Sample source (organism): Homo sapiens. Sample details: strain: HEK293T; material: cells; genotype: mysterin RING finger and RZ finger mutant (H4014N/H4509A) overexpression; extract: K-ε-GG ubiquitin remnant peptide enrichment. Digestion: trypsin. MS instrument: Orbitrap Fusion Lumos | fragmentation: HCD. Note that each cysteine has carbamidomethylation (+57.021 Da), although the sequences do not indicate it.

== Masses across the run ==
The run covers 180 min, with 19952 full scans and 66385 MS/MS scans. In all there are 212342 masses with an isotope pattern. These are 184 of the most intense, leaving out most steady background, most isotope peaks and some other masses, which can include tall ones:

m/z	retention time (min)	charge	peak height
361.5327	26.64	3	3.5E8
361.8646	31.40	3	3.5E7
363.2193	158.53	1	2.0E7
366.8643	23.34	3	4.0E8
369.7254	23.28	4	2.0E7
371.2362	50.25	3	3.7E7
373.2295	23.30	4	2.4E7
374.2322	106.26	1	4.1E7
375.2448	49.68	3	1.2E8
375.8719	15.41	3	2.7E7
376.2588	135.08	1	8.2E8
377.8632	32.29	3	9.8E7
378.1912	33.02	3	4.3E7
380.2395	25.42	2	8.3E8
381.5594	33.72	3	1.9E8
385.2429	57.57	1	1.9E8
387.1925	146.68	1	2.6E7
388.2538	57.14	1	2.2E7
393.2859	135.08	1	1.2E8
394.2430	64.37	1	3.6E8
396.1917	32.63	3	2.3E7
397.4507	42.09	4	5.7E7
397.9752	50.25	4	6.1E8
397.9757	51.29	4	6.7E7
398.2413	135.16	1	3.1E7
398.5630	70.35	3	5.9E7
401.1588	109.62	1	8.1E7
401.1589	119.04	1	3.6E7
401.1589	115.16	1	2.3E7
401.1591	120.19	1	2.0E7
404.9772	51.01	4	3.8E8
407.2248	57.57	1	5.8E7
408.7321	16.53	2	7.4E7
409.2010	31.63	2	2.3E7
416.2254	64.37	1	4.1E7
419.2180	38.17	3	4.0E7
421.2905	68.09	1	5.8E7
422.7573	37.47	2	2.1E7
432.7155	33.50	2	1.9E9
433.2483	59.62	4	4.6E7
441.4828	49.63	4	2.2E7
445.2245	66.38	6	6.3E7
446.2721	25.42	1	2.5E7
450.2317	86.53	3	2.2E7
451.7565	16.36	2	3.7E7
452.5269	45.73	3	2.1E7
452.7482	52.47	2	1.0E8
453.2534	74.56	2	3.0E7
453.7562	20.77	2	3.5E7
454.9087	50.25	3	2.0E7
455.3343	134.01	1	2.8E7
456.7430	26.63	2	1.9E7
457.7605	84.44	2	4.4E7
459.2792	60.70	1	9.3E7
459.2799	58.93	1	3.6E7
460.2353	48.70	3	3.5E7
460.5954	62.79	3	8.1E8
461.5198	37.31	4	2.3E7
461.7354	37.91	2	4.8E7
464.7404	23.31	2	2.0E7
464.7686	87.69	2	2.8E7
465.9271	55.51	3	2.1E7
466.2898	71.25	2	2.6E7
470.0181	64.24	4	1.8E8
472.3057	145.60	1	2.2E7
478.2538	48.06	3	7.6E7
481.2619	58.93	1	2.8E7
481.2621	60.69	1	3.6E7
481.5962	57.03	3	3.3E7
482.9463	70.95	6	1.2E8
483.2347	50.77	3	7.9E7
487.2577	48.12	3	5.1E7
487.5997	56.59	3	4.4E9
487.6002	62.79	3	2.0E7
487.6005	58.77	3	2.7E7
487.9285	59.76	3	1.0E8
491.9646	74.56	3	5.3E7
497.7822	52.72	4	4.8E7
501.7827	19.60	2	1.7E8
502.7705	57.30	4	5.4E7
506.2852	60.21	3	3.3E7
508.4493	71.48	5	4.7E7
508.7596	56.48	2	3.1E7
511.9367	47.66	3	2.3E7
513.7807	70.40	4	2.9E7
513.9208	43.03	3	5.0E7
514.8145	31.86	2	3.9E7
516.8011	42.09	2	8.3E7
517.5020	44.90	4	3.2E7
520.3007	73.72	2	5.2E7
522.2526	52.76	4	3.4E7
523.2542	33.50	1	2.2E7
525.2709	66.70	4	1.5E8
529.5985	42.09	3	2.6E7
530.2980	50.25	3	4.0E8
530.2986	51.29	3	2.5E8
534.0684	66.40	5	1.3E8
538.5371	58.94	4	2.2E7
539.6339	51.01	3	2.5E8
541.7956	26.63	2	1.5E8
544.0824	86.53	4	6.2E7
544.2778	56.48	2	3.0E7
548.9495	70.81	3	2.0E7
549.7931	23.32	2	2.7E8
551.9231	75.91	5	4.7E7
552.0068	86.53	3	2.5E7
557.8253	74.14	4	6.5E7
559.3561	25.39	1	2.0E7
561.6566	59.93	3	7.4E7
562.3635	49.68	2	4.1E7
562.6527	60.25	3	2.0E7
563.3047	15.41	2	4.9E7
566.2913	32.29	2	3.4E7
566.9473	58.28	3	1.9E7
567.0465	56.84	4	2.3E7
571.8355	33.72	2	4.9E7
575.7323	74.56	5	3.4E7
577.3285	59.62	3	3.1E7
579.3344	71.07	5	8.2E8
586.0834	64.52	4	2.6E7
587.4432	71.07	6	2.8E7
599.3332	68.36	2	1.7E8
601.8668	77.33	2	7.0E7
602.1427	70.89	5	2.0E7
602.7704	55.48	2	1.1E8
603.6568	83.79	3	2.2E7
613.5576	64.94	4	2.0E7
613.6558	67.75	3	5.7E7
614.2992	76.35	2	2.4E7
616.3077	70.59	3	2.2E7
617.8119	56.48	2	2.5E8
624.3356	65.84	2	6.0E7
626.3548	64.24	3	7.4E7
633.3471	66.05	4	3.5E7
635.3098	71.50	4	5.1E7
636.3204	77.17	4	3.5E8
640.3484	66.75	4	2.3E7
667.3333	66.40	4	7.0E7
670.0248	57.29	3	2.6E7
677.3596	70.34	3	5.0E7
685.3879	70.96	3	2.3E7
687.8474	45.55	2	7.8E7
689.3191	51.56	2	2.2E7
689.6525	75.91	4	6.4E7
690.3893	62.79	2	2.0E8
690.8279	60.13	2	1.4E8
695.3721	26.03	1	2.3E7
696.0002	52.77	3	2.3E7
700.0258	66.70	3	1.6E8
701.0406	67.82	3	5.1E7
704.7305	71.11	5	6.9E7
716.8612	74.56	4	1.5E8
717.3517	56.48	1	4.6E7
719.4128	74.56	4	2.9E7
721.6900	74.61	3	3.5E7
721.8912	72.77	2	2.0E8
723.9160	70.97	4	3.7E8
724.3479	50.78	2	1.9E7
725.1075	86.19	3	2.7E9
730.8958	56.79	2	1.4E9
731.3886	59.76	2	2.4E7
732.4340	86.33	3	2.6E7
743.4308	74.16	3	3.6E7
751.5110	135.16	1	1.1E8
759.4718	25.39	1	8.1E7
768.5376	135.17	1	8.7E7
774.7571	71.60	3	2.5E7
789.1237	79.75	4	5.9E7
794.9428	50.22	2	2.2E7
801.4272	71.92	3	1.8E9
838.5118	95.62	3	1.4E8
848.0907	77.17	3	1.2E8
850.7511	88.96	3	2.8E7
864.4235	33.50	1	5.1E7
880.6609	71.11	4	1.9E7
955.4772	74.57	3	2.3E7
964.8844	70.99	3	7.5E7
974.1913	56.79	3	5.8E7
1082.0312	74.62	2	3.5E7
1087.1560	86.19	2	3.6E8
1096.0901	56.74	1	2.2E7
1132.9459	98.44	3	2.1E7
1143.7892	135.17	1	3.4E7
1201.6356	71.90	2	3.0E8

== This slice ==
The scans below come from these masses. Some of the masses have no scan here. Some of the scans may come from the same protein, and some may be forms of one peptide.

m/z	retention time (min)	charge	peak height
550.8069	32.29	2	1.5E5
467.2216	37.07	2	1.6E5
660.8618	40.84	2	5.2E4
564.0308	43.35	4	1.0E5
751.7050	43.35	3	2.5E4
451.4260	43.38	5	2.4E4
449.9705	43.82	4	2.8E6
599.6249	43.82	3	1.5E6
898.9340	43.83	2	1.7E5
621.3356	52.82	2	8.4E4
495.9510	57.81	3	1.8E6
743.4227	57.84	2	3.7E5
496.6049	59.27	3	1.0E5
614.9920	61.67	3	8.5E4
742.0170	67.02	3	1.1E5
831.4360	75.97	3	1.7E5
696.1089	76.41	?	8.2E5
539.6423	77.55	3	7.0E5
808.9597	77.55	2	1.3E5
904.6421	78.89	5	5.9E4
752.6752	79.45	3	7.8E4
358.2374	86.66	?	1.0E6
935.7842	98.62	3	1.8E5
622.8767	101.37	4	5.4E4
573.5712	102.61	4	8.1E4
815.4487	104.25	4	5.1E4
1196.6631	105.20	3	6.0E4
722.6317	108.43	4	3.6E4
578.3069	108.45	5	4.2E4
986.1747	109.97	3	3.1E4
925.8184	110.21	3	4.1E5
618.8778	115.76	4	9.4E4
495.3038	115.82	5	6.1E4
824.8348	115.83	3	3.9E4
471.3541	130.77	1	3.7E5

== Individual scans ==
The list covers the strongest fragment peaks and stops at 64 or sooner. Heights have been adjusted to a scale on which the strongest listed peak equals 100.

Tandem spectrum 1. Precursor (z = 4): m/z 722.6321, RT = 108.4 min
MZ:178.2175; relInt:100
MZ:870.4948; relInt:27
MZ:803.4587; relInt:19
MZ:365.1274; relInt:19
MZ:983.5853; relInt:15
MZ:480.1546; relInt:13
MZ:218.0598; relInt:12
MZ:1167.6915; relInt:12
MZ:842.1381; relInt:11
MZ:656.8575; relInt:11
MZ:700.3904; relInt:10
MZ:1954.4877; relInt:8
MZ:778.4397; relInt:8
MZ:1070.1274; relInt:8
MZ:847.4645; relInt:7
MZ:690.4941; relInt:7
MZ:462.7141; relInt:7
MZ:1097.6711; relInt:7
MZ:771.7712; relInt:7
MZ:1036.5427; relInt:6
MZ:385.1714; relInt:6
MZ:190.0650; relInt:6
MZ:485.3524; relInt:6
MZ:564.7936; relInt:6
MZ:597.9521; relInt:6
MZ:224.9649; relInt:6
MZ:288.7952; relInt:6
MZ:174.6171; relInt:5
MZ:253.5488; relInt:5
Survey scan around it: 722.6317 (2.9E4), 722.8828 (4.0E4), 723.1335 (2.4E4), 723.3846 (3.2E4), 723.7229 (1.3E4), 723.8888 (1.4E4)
Peptide: CGFDPTADSLHVGHLLALLGLFHLQR
Match confidence: 90%
Source protein: Tyrosine--tRNA ligase, mitochondrial (YARS2, Q9Y2Z4)
Assignments: 700.3904 (y5), 870.4948 (y7), 983.5853 (y8), 1167.6915 (y10), 803.4587 (y22^3+), 218.0598 (b2), 365.1274 (b3), 480.1546 (b4), 597.9521 (b17^3+), 190.0650 (a2), 385.1714 (int(DPTA))

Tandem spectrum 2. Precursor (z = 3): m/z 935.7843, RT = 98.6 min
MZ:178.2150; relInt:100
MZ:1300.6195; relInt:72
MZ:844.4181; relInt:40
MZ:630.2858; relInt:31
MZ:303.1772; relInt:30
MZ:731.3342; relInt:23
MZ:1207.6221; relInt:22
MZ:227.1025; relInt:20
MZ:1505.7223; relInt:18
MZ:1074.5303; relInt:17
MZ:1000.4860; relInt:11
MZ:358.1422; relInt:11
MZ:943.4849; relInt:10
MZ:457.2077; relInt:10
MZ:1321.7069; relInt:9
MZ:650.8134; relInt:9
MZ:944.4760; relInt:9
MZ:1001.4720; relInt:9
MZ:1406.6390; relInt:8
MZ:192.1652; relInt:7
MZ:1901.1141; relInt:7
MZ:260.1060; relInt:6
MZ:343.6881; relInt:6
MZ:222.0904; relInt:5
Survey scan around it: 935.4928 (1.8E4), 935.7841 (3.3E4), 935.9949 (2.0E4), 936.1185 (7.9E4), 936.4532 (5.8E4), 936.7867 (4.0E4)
Peptide: AGMFVSK(+114.04)FFGGYVPEMVLTPDDQR
Match confidence: 90%
Source protein: Methionine--tRNA ligase, cytoplasmic (MARS1, P56192)
Assignments: 303.1772 (y2), 630.2858 (y5), 731.3342 (y6), 844.4181 (y7), 943.4849 (y8), 1074.5303 (y9), 1300.6195 (y11), 650.8134 (y11^2+), 260.1060 (b3), 1505.7223 (b13), 227.1025 (int(PE)), 358.1422 (int(PEM)), 457.2077 (int(VPEM))

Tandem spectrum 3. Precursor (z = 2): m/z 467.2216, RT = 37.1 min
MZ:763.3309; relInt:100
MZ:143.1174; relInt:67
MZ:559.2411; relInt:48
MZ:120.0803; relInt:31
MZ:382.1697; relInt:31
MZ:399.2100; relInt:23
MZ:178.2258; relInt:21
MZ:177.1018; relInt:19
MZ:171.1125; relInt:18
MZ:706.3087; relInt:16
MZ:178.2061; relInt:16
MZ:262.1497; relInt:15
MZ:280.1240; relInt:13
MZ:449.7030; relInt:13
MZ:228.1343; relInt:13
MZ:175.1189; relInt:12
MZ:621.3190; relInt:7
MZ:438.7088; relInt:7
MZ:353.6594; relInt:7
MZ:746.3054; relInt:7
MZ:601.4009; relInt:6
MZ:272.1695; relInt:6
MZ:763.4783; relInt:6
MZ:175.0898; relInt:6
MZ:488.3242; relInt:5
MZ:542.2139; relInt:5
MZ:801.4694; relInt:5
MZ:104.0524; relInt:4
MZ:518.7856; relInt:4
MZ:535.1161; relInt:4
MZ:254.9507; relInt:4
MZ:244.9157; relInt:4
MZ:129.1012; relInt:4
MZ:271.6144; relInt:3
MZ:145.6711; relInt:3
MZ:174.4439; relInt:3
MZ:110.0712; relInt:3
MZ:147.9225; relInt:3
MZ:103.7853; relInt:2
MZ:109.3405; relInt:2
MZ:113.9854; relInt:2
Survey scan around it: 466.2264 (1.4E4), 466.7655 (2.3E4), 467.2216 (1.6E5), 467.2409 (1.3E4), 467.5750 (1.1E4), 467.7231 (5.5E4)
Peptide: GLGFCHSR
Match confidence: 99%
Source protein: Cyclin-dependent kinase 5 (CDK5, Q00535)
Assignments: 175.1189 (y1), 262.1497 (y2), 399.2100 (y3), 559.2411 (y4), 280.1240 (y4^2+), 706.3087 (y5), 353.6594 (y5^2+), 763.3309 (y6), 382.1697 (y6^2+), 438.7088 (y7^2+), 171.1125 (b2), 228.1343 (b3), 542.2139 (y4-NH3), 746.3054 (y6-NH3), 143.1174 (a2), 110.0712 (H immonium), 120.0803 (F immonium)

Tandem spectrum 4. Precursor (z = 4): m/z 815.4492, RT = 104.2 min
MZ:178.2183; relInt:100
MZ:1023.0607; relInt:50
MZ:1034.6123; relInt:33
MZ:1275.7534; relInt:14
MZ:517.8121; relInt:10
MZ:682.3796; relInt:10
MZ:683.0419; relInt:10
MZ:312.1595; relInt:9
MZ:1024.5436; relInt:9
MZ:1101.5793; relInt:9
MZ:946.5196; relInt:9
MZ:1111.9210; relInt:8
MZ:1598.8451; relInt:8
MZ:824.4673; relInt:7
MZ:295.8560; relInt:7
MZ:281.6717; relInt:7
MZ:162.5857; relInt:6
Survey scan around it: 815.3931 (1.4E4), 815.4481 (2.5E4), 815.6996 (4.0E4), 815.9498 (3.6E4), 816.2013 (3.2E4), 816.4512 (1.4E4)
Peptide: ESLVLPIYEGIPVLNCWGALPLGGK(+114.04)ALHK
Match confidence: 60%
Other candidates: other (40%)
Source protein: Actin-related protein 10 (ACTR10, Q9NZ32), if the peptide is right
Assignments: 824.4673 (y7), 1034.6123 (y9), 517.8121 (y9^2+), 1275.7534 (y12), 1023.0607 (y18^2+), 682.3796 (y18^3+), 1101.5793 (b10), 312.1595 (b3-H2O)

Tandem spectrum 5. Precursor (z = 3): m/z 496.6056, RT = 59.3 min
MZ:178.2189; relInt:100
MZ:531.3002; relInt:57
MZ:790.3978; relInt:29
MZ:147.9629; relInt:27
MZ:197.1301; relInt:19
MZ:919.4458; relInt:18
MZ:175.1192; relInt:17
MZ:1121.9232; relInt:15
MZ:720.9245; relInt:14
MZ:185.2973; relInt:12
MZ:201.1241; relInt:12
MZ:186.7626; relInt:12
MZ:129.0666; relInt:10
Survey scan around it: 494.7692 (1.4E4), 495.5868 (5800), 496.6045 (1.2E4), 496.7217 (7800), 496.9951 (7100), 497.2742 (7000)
Peptide: QITLLECVGK(+114.04)GR
Match confidence: 90%
Source protein: Activin receptor type-1 (ACVR1, Q04771)
Assignments: 175.1192 (y1), 531.3002 (y4), 790.3978 (y6), 919.4458 (y7)

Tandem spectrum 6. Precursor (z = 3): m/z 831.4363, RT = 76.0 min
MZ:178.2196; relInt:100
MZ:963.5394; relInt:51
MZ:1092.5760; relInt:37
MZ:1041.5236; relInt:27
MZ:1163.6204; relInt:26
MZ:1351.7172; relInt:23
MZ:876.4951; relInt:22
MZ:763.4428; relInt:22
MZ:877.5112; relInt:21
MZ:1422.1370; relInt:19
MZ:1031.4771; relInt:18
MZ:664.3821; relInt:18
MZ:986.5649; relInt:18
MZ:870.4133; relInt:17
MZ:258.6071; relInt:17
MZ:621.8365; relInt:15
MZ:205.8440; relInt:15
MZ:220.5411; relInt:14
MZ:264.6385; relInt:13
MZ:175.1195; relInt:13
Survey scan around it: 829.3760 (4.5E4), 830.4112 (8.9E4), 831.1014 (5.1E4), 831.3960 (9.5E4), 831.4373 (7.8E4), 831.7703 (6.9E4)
Peptide: GTHGVIVVYDVTSAESFVNVK(+114.04)R isolated at M+1
Match confidence: 90%
Source protein: Ras-related protein Rab-35 (RAB35, Q15286)
Assignments: 175.1195 (y1), 876.4951 (y6), 963.5394 (y7), 1092.5760 (y8), 1163.6204 (y9), 1351.7172 (y11), 664.3821 (b7), 763.4428 (b8), 1041.5236 (b10)

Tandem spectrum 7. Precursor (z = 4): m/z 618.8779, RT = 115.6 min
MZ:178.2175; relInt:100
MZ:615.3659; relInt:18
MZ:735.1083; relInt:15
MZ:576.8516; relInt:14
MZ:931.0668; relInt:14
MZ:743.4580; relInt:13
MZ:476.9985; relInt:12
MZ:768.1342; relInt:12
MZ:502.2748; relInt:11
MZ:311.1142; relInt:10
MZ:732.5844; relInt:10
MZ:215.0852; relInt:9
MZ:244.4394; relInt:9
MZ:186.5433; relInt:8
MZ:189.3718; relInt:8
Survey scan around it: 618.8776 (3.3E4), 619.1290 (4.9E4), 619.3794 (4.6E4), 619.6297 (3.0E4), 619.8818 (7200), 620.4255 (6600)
Peptide: AVVDKVFFSRLIQILKIMVPR
Match confidence: 90%
Source protein: ATP-binding cassette sub-family D member 3 (ABCD3, P28288)
Assignments: 502.2748 (y4), 615.3659 (y5), 743.4580 (y6), 931.0668 (y15^2+), 735.1083 (y18^3+), 768.1342 (y19^3+)

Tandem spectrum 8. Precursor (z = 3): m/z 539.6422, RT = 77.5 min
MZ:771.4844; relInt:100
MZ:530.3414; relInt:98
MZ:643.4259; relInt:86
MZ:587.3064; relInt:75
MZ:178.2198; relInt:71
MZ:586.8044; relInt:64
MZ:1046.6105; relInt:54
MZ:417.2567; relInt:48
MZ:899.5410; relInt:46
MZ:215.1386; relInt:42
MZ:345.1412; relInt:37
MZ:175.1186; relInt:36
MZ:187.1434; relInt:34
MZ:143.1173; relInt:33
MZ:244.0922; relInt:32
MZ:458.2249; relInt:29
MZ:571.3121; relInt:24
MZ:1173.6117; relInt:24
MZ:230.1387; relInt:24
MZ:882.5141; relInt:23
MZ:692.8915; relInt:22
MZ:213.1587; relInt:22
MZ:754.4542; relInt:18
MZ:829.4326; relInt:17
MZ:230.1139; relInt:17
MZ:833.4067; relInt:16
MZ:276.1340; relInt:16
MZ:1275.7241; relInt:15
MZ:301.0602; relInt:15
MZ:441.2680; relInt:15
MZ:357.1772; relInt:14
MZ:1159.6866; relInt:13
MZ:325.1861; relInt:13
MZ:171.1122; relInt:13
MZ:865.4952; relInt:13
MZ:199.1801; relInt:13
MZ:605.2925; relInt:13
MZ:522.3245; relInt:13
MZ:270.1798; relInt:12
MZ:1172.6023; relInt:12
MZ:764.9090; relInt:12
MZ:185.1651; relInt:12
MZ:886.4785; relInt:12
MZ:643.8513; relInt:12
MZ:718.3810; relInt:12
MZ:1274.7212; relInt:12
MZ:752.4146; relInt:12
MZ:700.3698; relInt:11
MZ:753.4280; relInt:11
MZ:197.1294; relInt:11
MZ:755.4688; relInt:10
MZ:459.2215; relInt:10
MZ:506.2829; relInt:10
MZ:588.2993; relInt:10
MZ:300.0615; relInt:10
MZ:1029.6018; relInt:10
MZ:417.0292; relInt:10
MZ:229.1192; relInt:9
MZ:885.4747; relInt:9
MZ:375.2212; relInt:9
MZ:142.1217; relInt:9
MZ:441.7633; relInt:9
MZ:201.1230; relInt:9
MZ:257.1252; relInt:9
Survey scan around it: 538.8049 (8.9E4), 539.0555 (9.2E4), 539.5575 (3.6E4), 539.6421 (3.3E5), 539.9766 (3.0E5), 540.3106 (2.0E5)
Peptide: ITQDIFQQLLK(+114.04)R
Match confidence: 99%
Source protein: Methionine--tRNA ligase, cytoplasmic (MARS1, P56192)
Assignments: 175.1186 (y1), 417.2567 (y2), 530.3414 (y3), 643.4259 (y4), 771.4844 (y5), 899.5410 (y6), 1046.6105 (y7), 1159.6866 (y8), 1274.7212 (y9), 752.4146 (y11^2+), 215.1386 (b2), 458.2249 (b4), 571.3121 (b5), 718.3810 (b6), 754.4542 (y5-NH3), 882.5141 (y6-NH3), 441.7633 (y6-NH3^2+), 692.8915 (y10-H2O^2+), 197.1294 (b2-H2O), 325.1861 (b3-H2O), 700.3698 (b6-H2O), 187.1434 (a2), 201.1230 (int(DI-CO)), 229.1192 (int(DI)), 230.1139 (int(TQ)), 244.0922 (int(QD)), 257.1252 (int(QQ)), 276.1340 (int(FQ)), 345.1412 (int(TQD)), 357.1772 (int(QDI)), 1275.7241 (y9 M+1)

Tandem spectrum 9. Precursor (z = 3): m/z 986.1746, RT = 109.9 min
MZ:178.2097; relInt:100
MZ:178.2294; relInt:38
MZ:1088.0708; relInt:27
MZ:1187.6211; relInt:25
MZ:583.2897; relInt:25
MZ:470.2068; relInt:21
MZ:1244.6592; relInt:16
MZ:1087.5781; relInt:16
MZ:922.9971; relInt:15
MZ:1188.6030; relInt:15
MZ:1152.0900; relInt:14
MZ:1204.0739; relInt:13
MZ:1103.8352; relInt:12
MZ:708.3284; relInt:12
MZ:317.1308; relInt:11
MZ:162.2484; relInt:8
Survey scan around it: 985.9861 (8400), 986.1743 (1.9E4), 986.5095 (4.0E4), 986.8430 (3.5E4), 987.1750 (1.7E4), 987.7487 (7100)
Peptide: (-17.03)-QMINLAESK(+114.04)ASLAAILEHSLFSTEQK
Match confidence: 55%
Other candidates: other (45%)
Source protein: MORC family CW-type zinc finger protein 3 (MORC3, Q14149), if the peptide is right
Assignments: 922.9971 (y17^2+), 1087.5781 (y19^2+), 1152.0900 (y20^2+), 1187.6211 (y21^2+), 470.2068 (b4), 583.2897 (b5), 1088.0708 (y19^2+ M+1)

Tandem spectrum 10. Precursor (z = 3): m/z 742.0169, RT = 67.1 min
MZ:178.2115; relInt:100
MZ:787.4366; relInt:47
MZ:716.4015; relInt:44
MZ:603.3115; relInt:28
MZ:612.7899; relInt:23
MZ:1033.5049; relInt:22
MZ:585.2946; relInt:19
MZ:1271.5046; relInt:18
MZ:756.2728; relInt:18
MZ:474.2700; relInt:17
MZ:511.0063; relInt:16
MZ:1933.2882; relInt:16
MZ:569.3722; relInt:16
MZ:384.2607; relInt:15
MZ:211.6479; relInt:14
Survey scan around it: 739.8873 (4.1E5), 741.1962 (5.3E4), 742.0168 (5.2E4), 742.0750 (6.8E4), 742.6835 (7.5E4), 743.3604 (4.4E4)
Peptide: unidentified

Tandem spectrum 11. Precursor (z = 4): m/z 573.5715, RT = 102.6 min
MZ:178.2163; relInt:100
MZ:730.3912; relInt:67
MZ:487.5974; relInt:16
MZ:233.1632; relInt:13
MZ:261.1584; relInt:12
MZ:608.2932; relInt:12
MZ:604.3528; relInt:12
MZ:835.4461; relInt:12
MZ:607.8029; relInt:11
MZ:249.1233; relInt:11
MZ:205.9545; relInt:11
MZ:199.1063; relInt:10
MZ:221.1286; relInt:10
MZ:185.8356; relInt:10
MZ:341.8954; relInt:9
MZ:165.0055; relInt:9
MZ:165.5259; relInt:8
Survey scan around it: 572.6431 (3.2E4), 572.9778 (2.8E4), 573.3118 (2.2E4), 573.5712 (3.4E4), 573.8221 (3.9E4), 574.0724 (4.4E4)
Peptide: LFTFLPLPEIDHIMQLHVK
Match confidence: 60%
Other candidates: other (40%)
Source protein: Tyrosine--tRNA ligase, mitochondrial (YARS2, Q9Y2Z4), if the peptide is right
Assignments: 730.3912 (y12^2+), 835.4461 (y14^2+), 261.1584 (b2), 604.3528 (b5-H2O), 233.1632 (a2)

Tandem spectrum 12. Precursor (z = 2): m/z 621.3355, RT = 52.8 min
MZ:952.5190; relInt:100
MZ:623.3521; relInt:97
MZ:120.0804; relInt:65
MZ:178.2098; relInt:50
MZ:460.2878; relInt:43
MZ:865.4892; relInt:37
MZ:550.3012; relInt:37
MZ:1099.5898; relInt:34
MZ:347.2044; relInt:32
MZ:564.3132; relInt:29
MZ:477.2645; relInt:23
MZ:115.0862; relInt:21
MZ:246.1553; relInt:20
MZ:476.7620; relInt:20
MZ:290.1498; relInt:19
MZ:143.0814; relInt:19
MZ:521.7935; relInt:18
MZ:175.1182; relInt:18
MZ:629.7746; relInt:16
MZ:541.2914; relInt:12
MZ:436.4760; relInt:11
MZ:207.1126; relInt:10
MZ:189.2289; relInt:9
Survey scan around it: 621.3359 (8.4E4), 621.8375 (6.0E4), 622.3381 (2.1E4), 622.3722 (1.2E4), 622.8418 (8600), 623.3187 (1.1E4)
Peptide: AAFSK(+114.04)YLTAR
Match confidence: 99%
Source protein: ATP-binding cassette sub-family D member 3 (ABCD3, P28288)
Assignments: 175.1182 (y1), 246.1553 (y2), 347.2044 (y3), 460.2878 (y4), 623.3521 (y5), 865.4892 (y6), 952.5190 (y7), 476.7620 (y7^2+), 1099.5898 (y8), 550.3012 (y8^2+), 143.0814 (b2), 290.1498 (b3), 541.2914 (y8-H2O^2+), 115.0862 (a2), 120.0804 (F immonium), 477.2645 (y7^2+ M+1)

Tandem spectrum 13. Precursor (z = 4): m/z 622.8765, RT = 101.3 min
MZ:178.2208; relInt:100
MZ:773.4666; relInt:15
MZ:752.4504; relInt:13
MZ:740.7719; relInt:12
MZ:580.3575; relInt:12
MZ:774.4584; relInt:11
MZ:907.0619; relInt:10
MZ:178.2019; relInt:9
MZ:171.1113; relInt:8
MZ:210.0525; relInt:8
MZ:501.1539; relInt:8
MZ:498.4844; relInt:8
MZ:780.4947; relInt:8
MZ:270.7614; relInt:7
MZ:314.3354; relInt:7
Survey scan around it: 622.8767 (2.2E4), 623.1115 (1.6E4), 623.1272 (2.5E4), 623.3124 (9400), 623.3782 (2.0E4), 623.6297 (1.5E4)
Peptide: AVVDKVFFSRLIQILKIM(+15.99)VPR
Match confidence: 60%
Other candidates: other (40%)
Source protein: ATP-binding cassette sub-family D member 3 (ABCD3, P28288), if the peptide is right
Assignments: 773.4666 (y19^3+), 171.1113 (b2), 752.4504 (b13^2+)

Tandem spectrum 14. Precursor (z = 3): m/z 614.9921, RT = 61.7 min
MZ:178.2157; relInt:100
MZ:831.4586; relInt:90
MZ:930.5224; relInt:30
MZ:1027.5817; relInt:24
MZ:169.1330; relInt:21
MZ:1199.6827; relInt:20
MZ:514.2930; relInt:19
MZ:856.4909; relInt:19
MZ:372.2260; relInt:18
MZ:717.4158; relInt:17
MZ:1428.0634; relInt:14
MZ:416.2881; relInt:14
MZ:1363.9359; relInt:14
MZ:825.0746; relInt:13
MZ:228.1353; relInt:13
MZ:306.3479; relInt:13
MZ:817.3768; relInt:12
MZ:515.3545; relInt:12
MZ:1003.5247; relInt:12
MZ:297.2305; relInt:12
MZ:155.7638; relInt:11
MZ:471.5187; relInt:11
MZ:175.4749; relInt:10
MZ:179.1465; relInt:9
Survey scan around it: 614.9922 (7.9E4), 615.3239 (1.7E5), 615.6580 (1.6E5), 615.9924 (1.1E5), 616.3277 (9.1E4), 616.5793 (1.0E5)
Peptide: VQEAESPVFK(+114.04)ELPGAK
Match confidence: 90%
Source protein: Sodium-dependent phosphate transporter 2 (SLC20A2, Q08357)
Assignments: 372.2260 (y4), 856.4909 (y7), 1199.6827 (y10), 228.1353 (b2)

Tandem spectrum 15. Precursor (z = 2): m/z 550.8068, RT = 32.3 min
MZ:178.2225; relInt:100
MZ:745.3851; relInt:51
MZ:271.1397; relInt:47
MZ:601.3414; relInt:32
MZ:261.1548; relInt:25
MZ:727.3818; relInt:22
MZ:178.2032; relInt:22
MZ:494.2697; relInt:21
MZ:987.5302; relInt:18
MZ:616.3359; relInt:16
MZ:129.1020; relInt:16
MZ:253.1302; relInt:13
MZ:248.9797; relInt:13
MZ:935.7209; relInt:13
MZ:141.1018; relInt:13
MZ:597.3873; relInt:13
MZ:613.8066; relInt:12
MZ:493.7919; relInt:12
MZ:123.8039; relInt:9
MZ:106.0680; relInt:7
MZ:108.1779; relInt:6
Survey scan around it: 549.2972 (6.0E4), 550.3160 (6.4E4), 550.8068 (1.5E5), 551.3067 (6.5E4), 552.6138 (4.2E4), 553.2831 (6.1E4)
Peptide: LK(+114.04)EGANINK
Match confidence: 99%
Source protein: Kinesin-like protein KIF1A (KIF1A, Q12756) (or a close relative)
Assignments: 261.1548 (y2), 616.3359 (y6), 745.3851 (y7), 987.5302 (y8), 494.2697 (y8^2+), 727.3818 (b6), 129.1020 (y1-H2O)

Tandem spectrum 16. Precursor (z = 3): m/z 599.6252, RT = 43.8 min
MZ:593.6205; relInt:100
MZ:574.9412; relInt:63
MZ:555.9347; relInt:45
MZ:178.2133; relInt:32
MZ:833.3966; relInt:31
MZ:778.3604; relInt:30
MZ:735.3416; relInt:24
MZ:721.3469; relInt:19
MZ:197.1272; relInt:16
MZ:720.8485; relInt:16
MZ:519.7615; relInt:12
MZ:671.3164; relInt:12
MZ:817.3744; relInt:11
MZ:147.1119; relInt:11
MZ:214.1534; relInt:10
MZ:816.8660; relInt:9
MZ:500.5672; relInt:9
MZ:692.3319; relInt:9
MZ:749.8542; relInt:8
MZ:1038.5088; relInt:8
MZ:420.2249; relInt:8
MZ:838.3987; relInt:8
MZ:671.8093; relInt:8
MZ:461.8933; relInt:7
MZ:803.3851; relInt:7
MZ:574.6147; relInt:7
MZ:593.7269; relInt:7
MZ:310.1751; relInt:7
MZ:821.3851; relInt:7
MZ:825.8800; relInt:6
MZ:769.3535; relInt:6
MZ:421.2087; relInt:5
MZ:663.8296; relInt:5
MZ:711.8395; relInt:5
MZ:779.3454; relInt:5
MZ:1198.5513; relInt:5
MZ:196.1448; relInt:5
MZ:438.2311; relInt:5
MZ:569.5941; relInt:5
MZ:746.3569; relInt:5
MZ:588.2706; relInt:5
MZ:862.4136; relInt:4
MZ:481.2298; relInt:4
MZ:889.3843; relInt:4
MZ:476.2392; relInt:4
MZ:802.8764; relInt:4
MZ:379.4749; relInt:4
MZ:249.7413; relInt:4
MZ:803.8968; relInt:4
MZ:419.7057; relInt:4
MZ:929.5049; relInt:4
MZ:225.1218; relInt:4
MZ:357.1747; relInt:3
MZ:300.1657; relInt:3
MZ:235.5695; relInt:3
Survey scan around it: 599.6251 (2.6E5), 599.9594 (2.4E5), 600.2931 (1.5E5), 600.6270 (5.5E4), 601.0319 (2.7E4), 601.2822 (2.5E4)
Peptide: QLDK(+114.04)CSIERDQYK
Match confidence: 99%
Source protein: MORC family CW-type zinc finger protein 3 (MORC3, Q14149)
Assignments: 147.1119 (y1), 310.1751 (y2), 438.2311 (y3), 838.3987 (y6), 419.7057 (y6^2+), 476.2392 (y7^2+), 1038.5088 (y8), 519.7615 (y8^2+), 1198.5513 (y9), 720.8485 (y10^2+), 778.3604 (y11^2+), 357.1747 (b3), 300.1657 (b4^2+), 825.8800 (b12^2+), 420.2249 (y3-H2O), 421.2087 (y3-NH3), 692.3319 (y5-NH3), 821.3851 (y6-NH3), 711.8395 (y10-H2O^2+), 769.3535 (y11-H2O^2+), 225.1218 (b2-NH3), 671.3164 (b10-H2O^2+), 671.8093 (b10-NH3^2+), 735.3416 (b11-H2O^2+), 816.8660 (b12-H2O^2+), 817.3744 (b12-NH3^2+), 214.1534 (a2), 593.6205 (p-H2O^3+), 721.3469 (y10^2+ M+1)

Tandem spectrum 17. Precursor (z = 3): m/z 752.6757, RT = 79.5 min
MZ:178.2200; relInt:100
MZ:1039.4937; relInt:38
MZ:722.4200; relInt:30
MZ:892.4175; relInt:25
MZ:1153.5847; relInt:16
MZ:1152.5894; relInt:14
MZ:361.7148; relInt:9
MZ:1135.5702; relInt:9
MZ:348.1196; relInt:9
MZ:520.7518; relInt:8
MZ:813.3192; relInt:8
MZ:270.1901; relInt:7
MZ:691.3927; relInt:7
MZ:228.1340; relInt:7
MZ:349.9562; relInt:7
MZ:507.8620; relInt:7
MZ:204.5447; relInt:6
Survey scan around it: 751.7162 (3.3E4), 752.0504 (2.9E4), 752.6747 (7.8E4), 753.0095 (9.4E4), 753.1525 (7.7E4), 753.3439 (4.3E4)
Peptide: VQDCYFYQIFMEK(+114.04)NEK
Match confidence: 85%
Other candidates: other (15%)
Source protein: Ubiquitin carboxyl-terminal hydrolase CYLD (CYLD, Q9NQC7)
Assignments: 892.4175 (y6), 1039.4937 (y7), 1152.5894 (y8), 228.1340 (b2), 813.3192 (b6), 1153.5847 (y8 M+1)

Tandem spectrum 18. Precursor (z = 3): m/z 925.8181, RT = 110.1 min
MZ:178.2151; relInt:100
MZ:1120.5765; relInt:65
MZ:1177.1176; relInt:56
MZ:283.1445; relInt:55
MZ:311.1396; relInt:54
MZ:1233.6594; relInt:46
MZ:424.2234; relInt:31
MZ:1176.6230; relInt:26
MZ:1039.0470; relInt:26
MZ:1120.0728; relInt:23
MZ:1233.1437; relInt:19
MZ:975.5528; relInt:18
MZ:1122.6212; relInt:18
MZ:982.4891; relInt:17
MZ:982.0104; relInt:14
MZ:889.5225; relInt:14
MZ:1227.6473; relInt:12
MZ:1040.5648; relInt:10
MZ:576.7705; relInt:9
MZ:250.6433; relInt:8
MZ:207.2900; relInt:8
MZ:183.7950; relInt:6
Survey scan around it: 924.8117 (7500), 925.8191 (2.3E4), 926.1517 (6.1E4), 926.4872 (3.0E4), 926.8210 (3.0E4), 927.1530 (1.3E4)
Peptide: FYLLYIRPEGQDSAFSWTDLLLK
Match confidence: 90%
Source protein: Methionine--tRNA ligase, cytoplasmic (MARS1, P56192)
Assignments: 975.5528 (y8), 1122.6212 (y9), 982.0104 (y17^2+), 1120.0728 (y19^2+), 1176.6230 (y20^2+), 311.1396 (b2), 424.2234 (b3), 283.1445 (a2), 1177.1176 (y20^2+ M+1)

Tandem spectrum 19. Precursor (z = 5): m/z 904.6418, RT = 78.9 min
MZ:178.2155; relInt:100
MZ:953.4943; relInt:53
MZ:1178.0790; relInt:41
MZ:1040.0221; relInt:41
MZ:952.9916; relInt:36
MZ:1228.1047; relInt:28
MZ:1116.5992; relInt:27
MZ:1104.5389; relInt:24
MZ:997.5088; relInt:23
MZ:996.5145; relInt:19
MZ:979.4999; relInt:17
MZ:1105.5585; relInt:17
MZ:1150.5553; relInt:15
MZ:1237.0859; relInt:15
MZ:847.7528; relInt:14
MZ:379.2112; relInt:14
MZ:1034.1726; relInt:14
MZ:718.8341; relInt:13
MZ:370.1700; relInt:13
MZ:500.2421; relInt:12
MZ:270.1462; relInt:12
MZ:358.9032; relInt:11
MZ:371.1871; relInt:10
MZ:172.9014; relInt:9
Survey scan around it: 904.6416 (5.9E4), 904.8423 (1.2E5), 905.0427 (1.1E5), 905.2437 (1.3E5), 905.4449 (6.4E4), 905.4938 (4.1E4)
Peptide: SSLTEPTAEVYNQYPSNALVFESSPFNTGSAHVK(+114.04)HLPETR
Match confidence: 60%
Other candidates: other (40%)
Source protein: Sodium-dependent glucose transporter 1 (MFSD4B, Q5TF39), if the peptide is right
Assignments: 952.9916 (y16^2+), 996.5145 (y17^2+), 1040.0221 (y18^2+), 1104.5389 (y19^2+), 1178.0790 (y20^2+), 979.4999 (y26^3+), 270.1462 (b3-H2O), 371.1871 (b4-H2O), 500.2421 (b5-H2O), 370.1700 (int(PSNA)), 953.4943 (y16^2+ M+1)

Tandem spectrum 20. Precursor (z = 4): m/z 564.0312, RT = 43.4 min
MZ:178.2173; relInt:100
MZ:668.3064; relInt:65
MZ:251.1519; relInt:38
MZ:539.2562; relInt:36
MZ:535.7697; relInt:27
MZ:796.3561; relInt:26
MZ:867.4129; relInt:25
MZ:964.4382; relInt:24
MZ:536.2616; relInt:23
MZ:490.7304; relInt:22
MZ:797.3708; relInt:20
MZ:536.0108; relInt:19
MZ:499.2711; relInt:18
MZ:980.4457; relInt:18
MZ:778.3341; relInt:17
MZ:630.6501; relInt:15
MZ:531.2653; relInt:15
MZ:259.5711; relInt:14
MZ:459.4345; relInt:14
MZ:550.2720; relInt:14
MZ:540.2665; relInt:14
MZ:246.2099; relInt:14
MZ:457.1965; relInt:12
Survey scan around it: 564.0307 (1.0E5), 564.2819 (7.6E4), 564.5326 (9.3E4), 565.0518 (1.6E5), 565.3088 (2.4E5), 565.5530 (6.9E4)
Peptide: IHIDRGPEEK(+114.04)PAQESNYR
Match confidence: 90%
Source protein: Sodium-dependent phosphate transporter 2 (SLC20A2, Q08357)
Assignments: 539.2562 (y4), 668.3064 (y5), 796.3561 (y6), 964.4382 (y8), 251.1519 (b2), 778.3341 (y6-H2O)

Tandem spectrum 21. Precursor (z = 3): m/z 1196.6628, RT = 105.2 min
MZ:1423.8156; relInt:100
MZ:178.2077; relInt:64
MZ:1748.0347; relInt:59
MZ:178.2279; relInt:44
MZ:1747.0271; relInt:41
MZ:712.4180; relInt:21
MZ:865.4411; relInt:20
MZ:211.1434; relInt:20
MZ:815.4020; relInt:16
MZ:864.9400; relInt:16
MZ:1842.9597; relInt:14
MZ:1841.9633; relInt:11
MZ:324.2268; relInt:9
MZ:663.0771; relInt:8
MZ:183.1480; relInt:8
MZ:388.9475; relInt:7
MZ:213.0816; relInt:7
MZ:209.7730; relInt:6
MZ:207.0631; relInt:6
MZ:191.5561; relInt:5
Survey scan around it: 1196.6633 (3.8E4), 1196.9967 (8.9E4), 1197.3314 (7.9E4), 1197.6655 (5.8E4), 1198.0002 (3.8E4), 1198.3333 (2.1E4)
Peptide: TMVSQQEK(+114.04)GIEGVQVIPLIPGAGEIIIADNIIK
Match confidence: 60%
Other candidates: other (40%)
Source protein: ATP-binding cassette sub-family D member 3 (ABCD3, P28288), if the peptide is right
Assignments: 1423.8156 (y14), 712.4180 (y14^2+), 1747.0271 (y17), 815.4020 (b14^2+), 864.9400 (b15^2+), 1841.9633 (b16), 211.1434 (int(IP)), 865.4411 (b15^2+ M+1), 1748.0347 (y17 M+1), 1842.9597 (b16 M+1)

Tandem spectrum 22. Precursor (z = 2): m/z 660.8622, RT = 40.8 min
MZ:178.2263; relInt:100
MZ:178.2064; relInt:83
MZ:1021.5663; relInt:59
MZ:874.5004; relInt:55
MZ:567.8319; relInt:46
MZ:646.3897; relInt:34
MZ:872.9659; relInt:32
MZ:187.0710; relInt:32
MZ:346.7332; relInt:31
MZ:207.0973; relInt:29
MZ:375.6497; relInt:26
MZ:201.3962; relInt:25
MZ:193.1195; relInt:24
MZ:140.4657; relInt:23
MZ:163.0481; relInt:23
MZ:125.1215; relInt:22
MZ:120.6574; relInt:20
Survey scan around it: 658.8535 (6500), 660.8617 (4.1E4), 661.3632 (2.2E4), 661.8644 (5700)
Peptide: GEIFLDEKK(+114.04)K
Match confidence: 45%
Other candidates: GEIFLDEK(+114.04)KK (35%); GEIFLDEKKK(+114.04) (10%)
Source protein: Peroxiredoxin-like 2A (PRXL2A, Q9BRX8)
Assignments for the leading candidate: 646.3897 (y4), 874.5004 (y6), 1021.5663 (y7), 567.8319 (y8^2+), 187.0710 (b2)

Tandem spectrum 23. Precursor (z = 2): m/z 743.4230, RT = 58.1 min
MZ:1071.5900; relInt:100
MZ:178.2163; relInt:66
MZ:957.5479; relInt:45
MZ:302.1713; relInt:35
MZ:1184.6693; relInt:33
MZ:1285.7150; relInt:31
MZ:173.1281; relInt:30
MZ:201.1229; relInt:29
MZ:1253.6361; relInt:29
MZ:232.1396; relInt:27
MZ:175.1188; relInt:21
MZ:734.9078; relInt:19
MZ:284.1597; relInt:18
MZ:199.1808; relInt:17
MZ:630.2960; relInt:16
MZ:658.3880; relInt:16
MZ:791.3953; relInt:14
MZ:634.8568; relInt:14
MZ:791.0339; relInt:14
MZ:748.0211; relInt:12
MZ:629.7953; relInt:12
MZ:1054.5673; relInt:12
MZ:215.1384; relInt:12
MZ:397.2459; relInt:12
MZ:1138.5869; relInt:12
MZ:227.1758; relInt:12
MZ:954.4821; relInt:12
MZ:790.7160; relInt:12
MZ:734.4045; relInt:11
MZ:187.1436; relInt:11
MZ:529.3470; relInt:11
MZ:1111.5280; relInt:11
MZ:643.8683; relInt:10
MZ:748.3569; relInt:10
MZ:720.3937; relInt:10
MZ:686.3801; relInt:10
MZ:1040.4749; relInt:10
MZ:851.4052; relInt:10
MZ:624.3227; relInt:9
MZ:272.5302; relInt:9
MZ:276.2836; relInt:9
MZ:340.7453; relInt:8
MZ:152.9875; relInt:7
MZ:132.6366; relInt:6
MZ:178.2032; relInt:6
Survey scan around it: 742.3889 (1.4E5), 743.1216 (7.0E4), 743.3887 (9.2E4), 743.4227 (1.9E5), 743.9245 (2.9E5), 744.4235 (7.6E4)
Peptide: SLTINGK(+114.04)EQLLR
Match confidence: 99%
Source protein: Isoform B of DnaJ homolog subfamily B member 6 (DNAJB6, O75190-2)
Assignments: 175.1188 (y1), 529.3470 (y4), 658.3880 (y5), 957.5479 (y7), 1071.5900 (y8), 1184.6693 (y9), 1285.7150 (y10), 201.1229 (b2), 302.1713 (b3), 1054.5673 (y8-NH3), 634.8568 (y10-NH3^2+), 284.1597 (b3-H2O), 397.2459 (b4-H2O), 173.1281 (a2), 734.9078 (p-NH3^2+), 187.1436 (int(LT-CO)), 199.1808 (int(LL-CO)), 215.1384 (int(LT)), 227.1758 (int(LL))

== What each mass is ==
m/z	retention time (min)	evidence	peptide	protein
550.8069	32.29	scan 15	LK(+114.04)EGANINK	KIF1A (or a close relative)
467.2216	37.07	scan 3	GLGFCHSR	CDK5
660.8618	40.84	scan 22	GEIFLDEKK(+114.04)K (site uncertain)	PRXL2A
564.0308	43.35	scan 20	IHIDRGPEEK(+114.04)PAQESNYR	SLC20A2
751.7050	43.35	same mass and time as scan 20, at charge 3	IHIDRGPEEK(+114.04)PAQESNYR	SLC20A2
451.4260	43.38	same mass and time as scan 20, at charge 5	IHIDRGPEEK(+114.04)PAQESNYR	SLC20A2
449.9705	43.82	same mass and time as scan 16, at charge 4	QLDK(+114.04)CSIERDQYK	MORC3
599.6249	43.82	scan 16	QLDK(+114.04)CSIERDQYK	MORC3
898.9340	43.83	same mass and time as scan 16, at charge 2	QLDK(+114.04)CSIERDQYK	MORC3
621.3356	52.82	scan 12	AAFSK(+114.04)YLTAR	ABCD3
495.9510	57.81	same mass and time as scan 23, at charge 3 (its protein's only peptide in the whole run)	SLTINGK(+114.04)EQLLR	DNAJB6 (rests on one peptide)
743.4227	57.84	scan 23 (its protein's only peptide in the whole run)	SLTINGK(+114.04)EQLLR	DNAJB6 (rests on one peptide)
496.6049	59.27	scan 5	QITLLECVGK(+114.04)GR	ACVR1
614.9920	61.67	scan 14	VQEAESPVFK(+114.04)ELPGAK	SLC20A2
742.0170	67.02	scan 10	unknown	-
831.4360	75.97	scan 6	GTHGVIVVYDVTSAESFVNVK(+114.04)R isolated at M+1	RAB35
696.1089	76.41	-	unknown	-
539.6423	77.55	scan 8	ITQDIFQQLLK(+114.04)R	MARS1
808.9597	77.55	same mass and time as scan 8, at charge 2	ITQDIFQQLLK(+114.04)R	MARS1
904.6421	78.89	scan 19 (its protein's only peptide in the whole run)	SSLTEPTAEVYNQYPSNALVFESSPFNTGSAHVK(+114.04)HLPETR (uncertain)	MFSD4B, if the peptide is right (rests on one peptide)
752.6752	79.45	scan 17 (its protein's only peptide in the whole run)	VQDCYFYQIFMEK(+114.04)NEK	CYLD (rests on one peptide)
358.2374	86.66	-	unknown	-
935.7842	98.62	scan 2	AGMFVSK(+114.04)FFGGYVPEMVLTPDDQR	MARS1
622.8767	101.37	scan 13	AVVDKVFFSRLIQILKIM(+15.99)VPR (uncertain)	ABCD3, if the peptide is right
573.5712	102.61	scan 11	LFTFLPLPEIDHIMQLHVK (uncertain)	YARS2, if the peptide is right
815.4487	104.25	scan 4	ESLVLPIYEGIPVLNCWGALPLGGK(+114.04)ALHK (uncertain)	ACTR10, if the peptide is right
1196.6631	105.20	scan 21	TMVSQQEK(+114.04)GIEGVQVIPLIPGAGEIIIADNIIK (uncertain)	ABCD3, if the peptide is right
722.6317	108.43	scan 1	CGFDPTADSLHVGHLLALLGLFHLQR	YARS2
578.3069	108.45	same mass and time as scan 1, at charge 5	CGFDPTADSLHVGHLLALLGLFHLQR	YARS2
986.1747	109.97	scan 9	(-17.03)-QMINLAESK(+114.04)ASLAAILEHSLFSTEQK (uncertain)	MORC3, if the peptide is right
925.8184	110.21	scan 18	FYLLYIRPEGQDSAFSWTDLLLK	MARS1
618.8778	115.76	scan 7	AVVDKVFFSRLIQILKIMVPR	ABCD3
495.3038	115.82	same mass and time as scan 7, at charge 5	AVVDKVFFSRLIQILKIMVPR	ABCD3
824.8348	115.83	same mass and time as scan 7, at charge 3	AVVDKVFFSRLIQILKIMVPR	ABCD3
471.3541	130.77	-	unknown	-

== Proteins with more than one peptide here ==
- Scans 2, 8 and 18: 3 peptides of Methionine--tRNA ligase, cytoplasmic (MARS1, P56192). These scans cover residues 365-376, 619-641 and 657-680 of its 900 residues.
- Scans 7 and 12: 2 peptides of ATP-binding cassette sub-family D member 3 (ABCD3, P28288). These scans cover residues 2-11 and 57-77 of its 659 residues. Scans 13 and 21 may belong here too.
- Scans 14 and 20: 2 peptides of Sodium-dependent phosphate transporter 2 (SLC20A2, Q08357). These scans cover residues 263-278 and 361-378 of its 652 residues.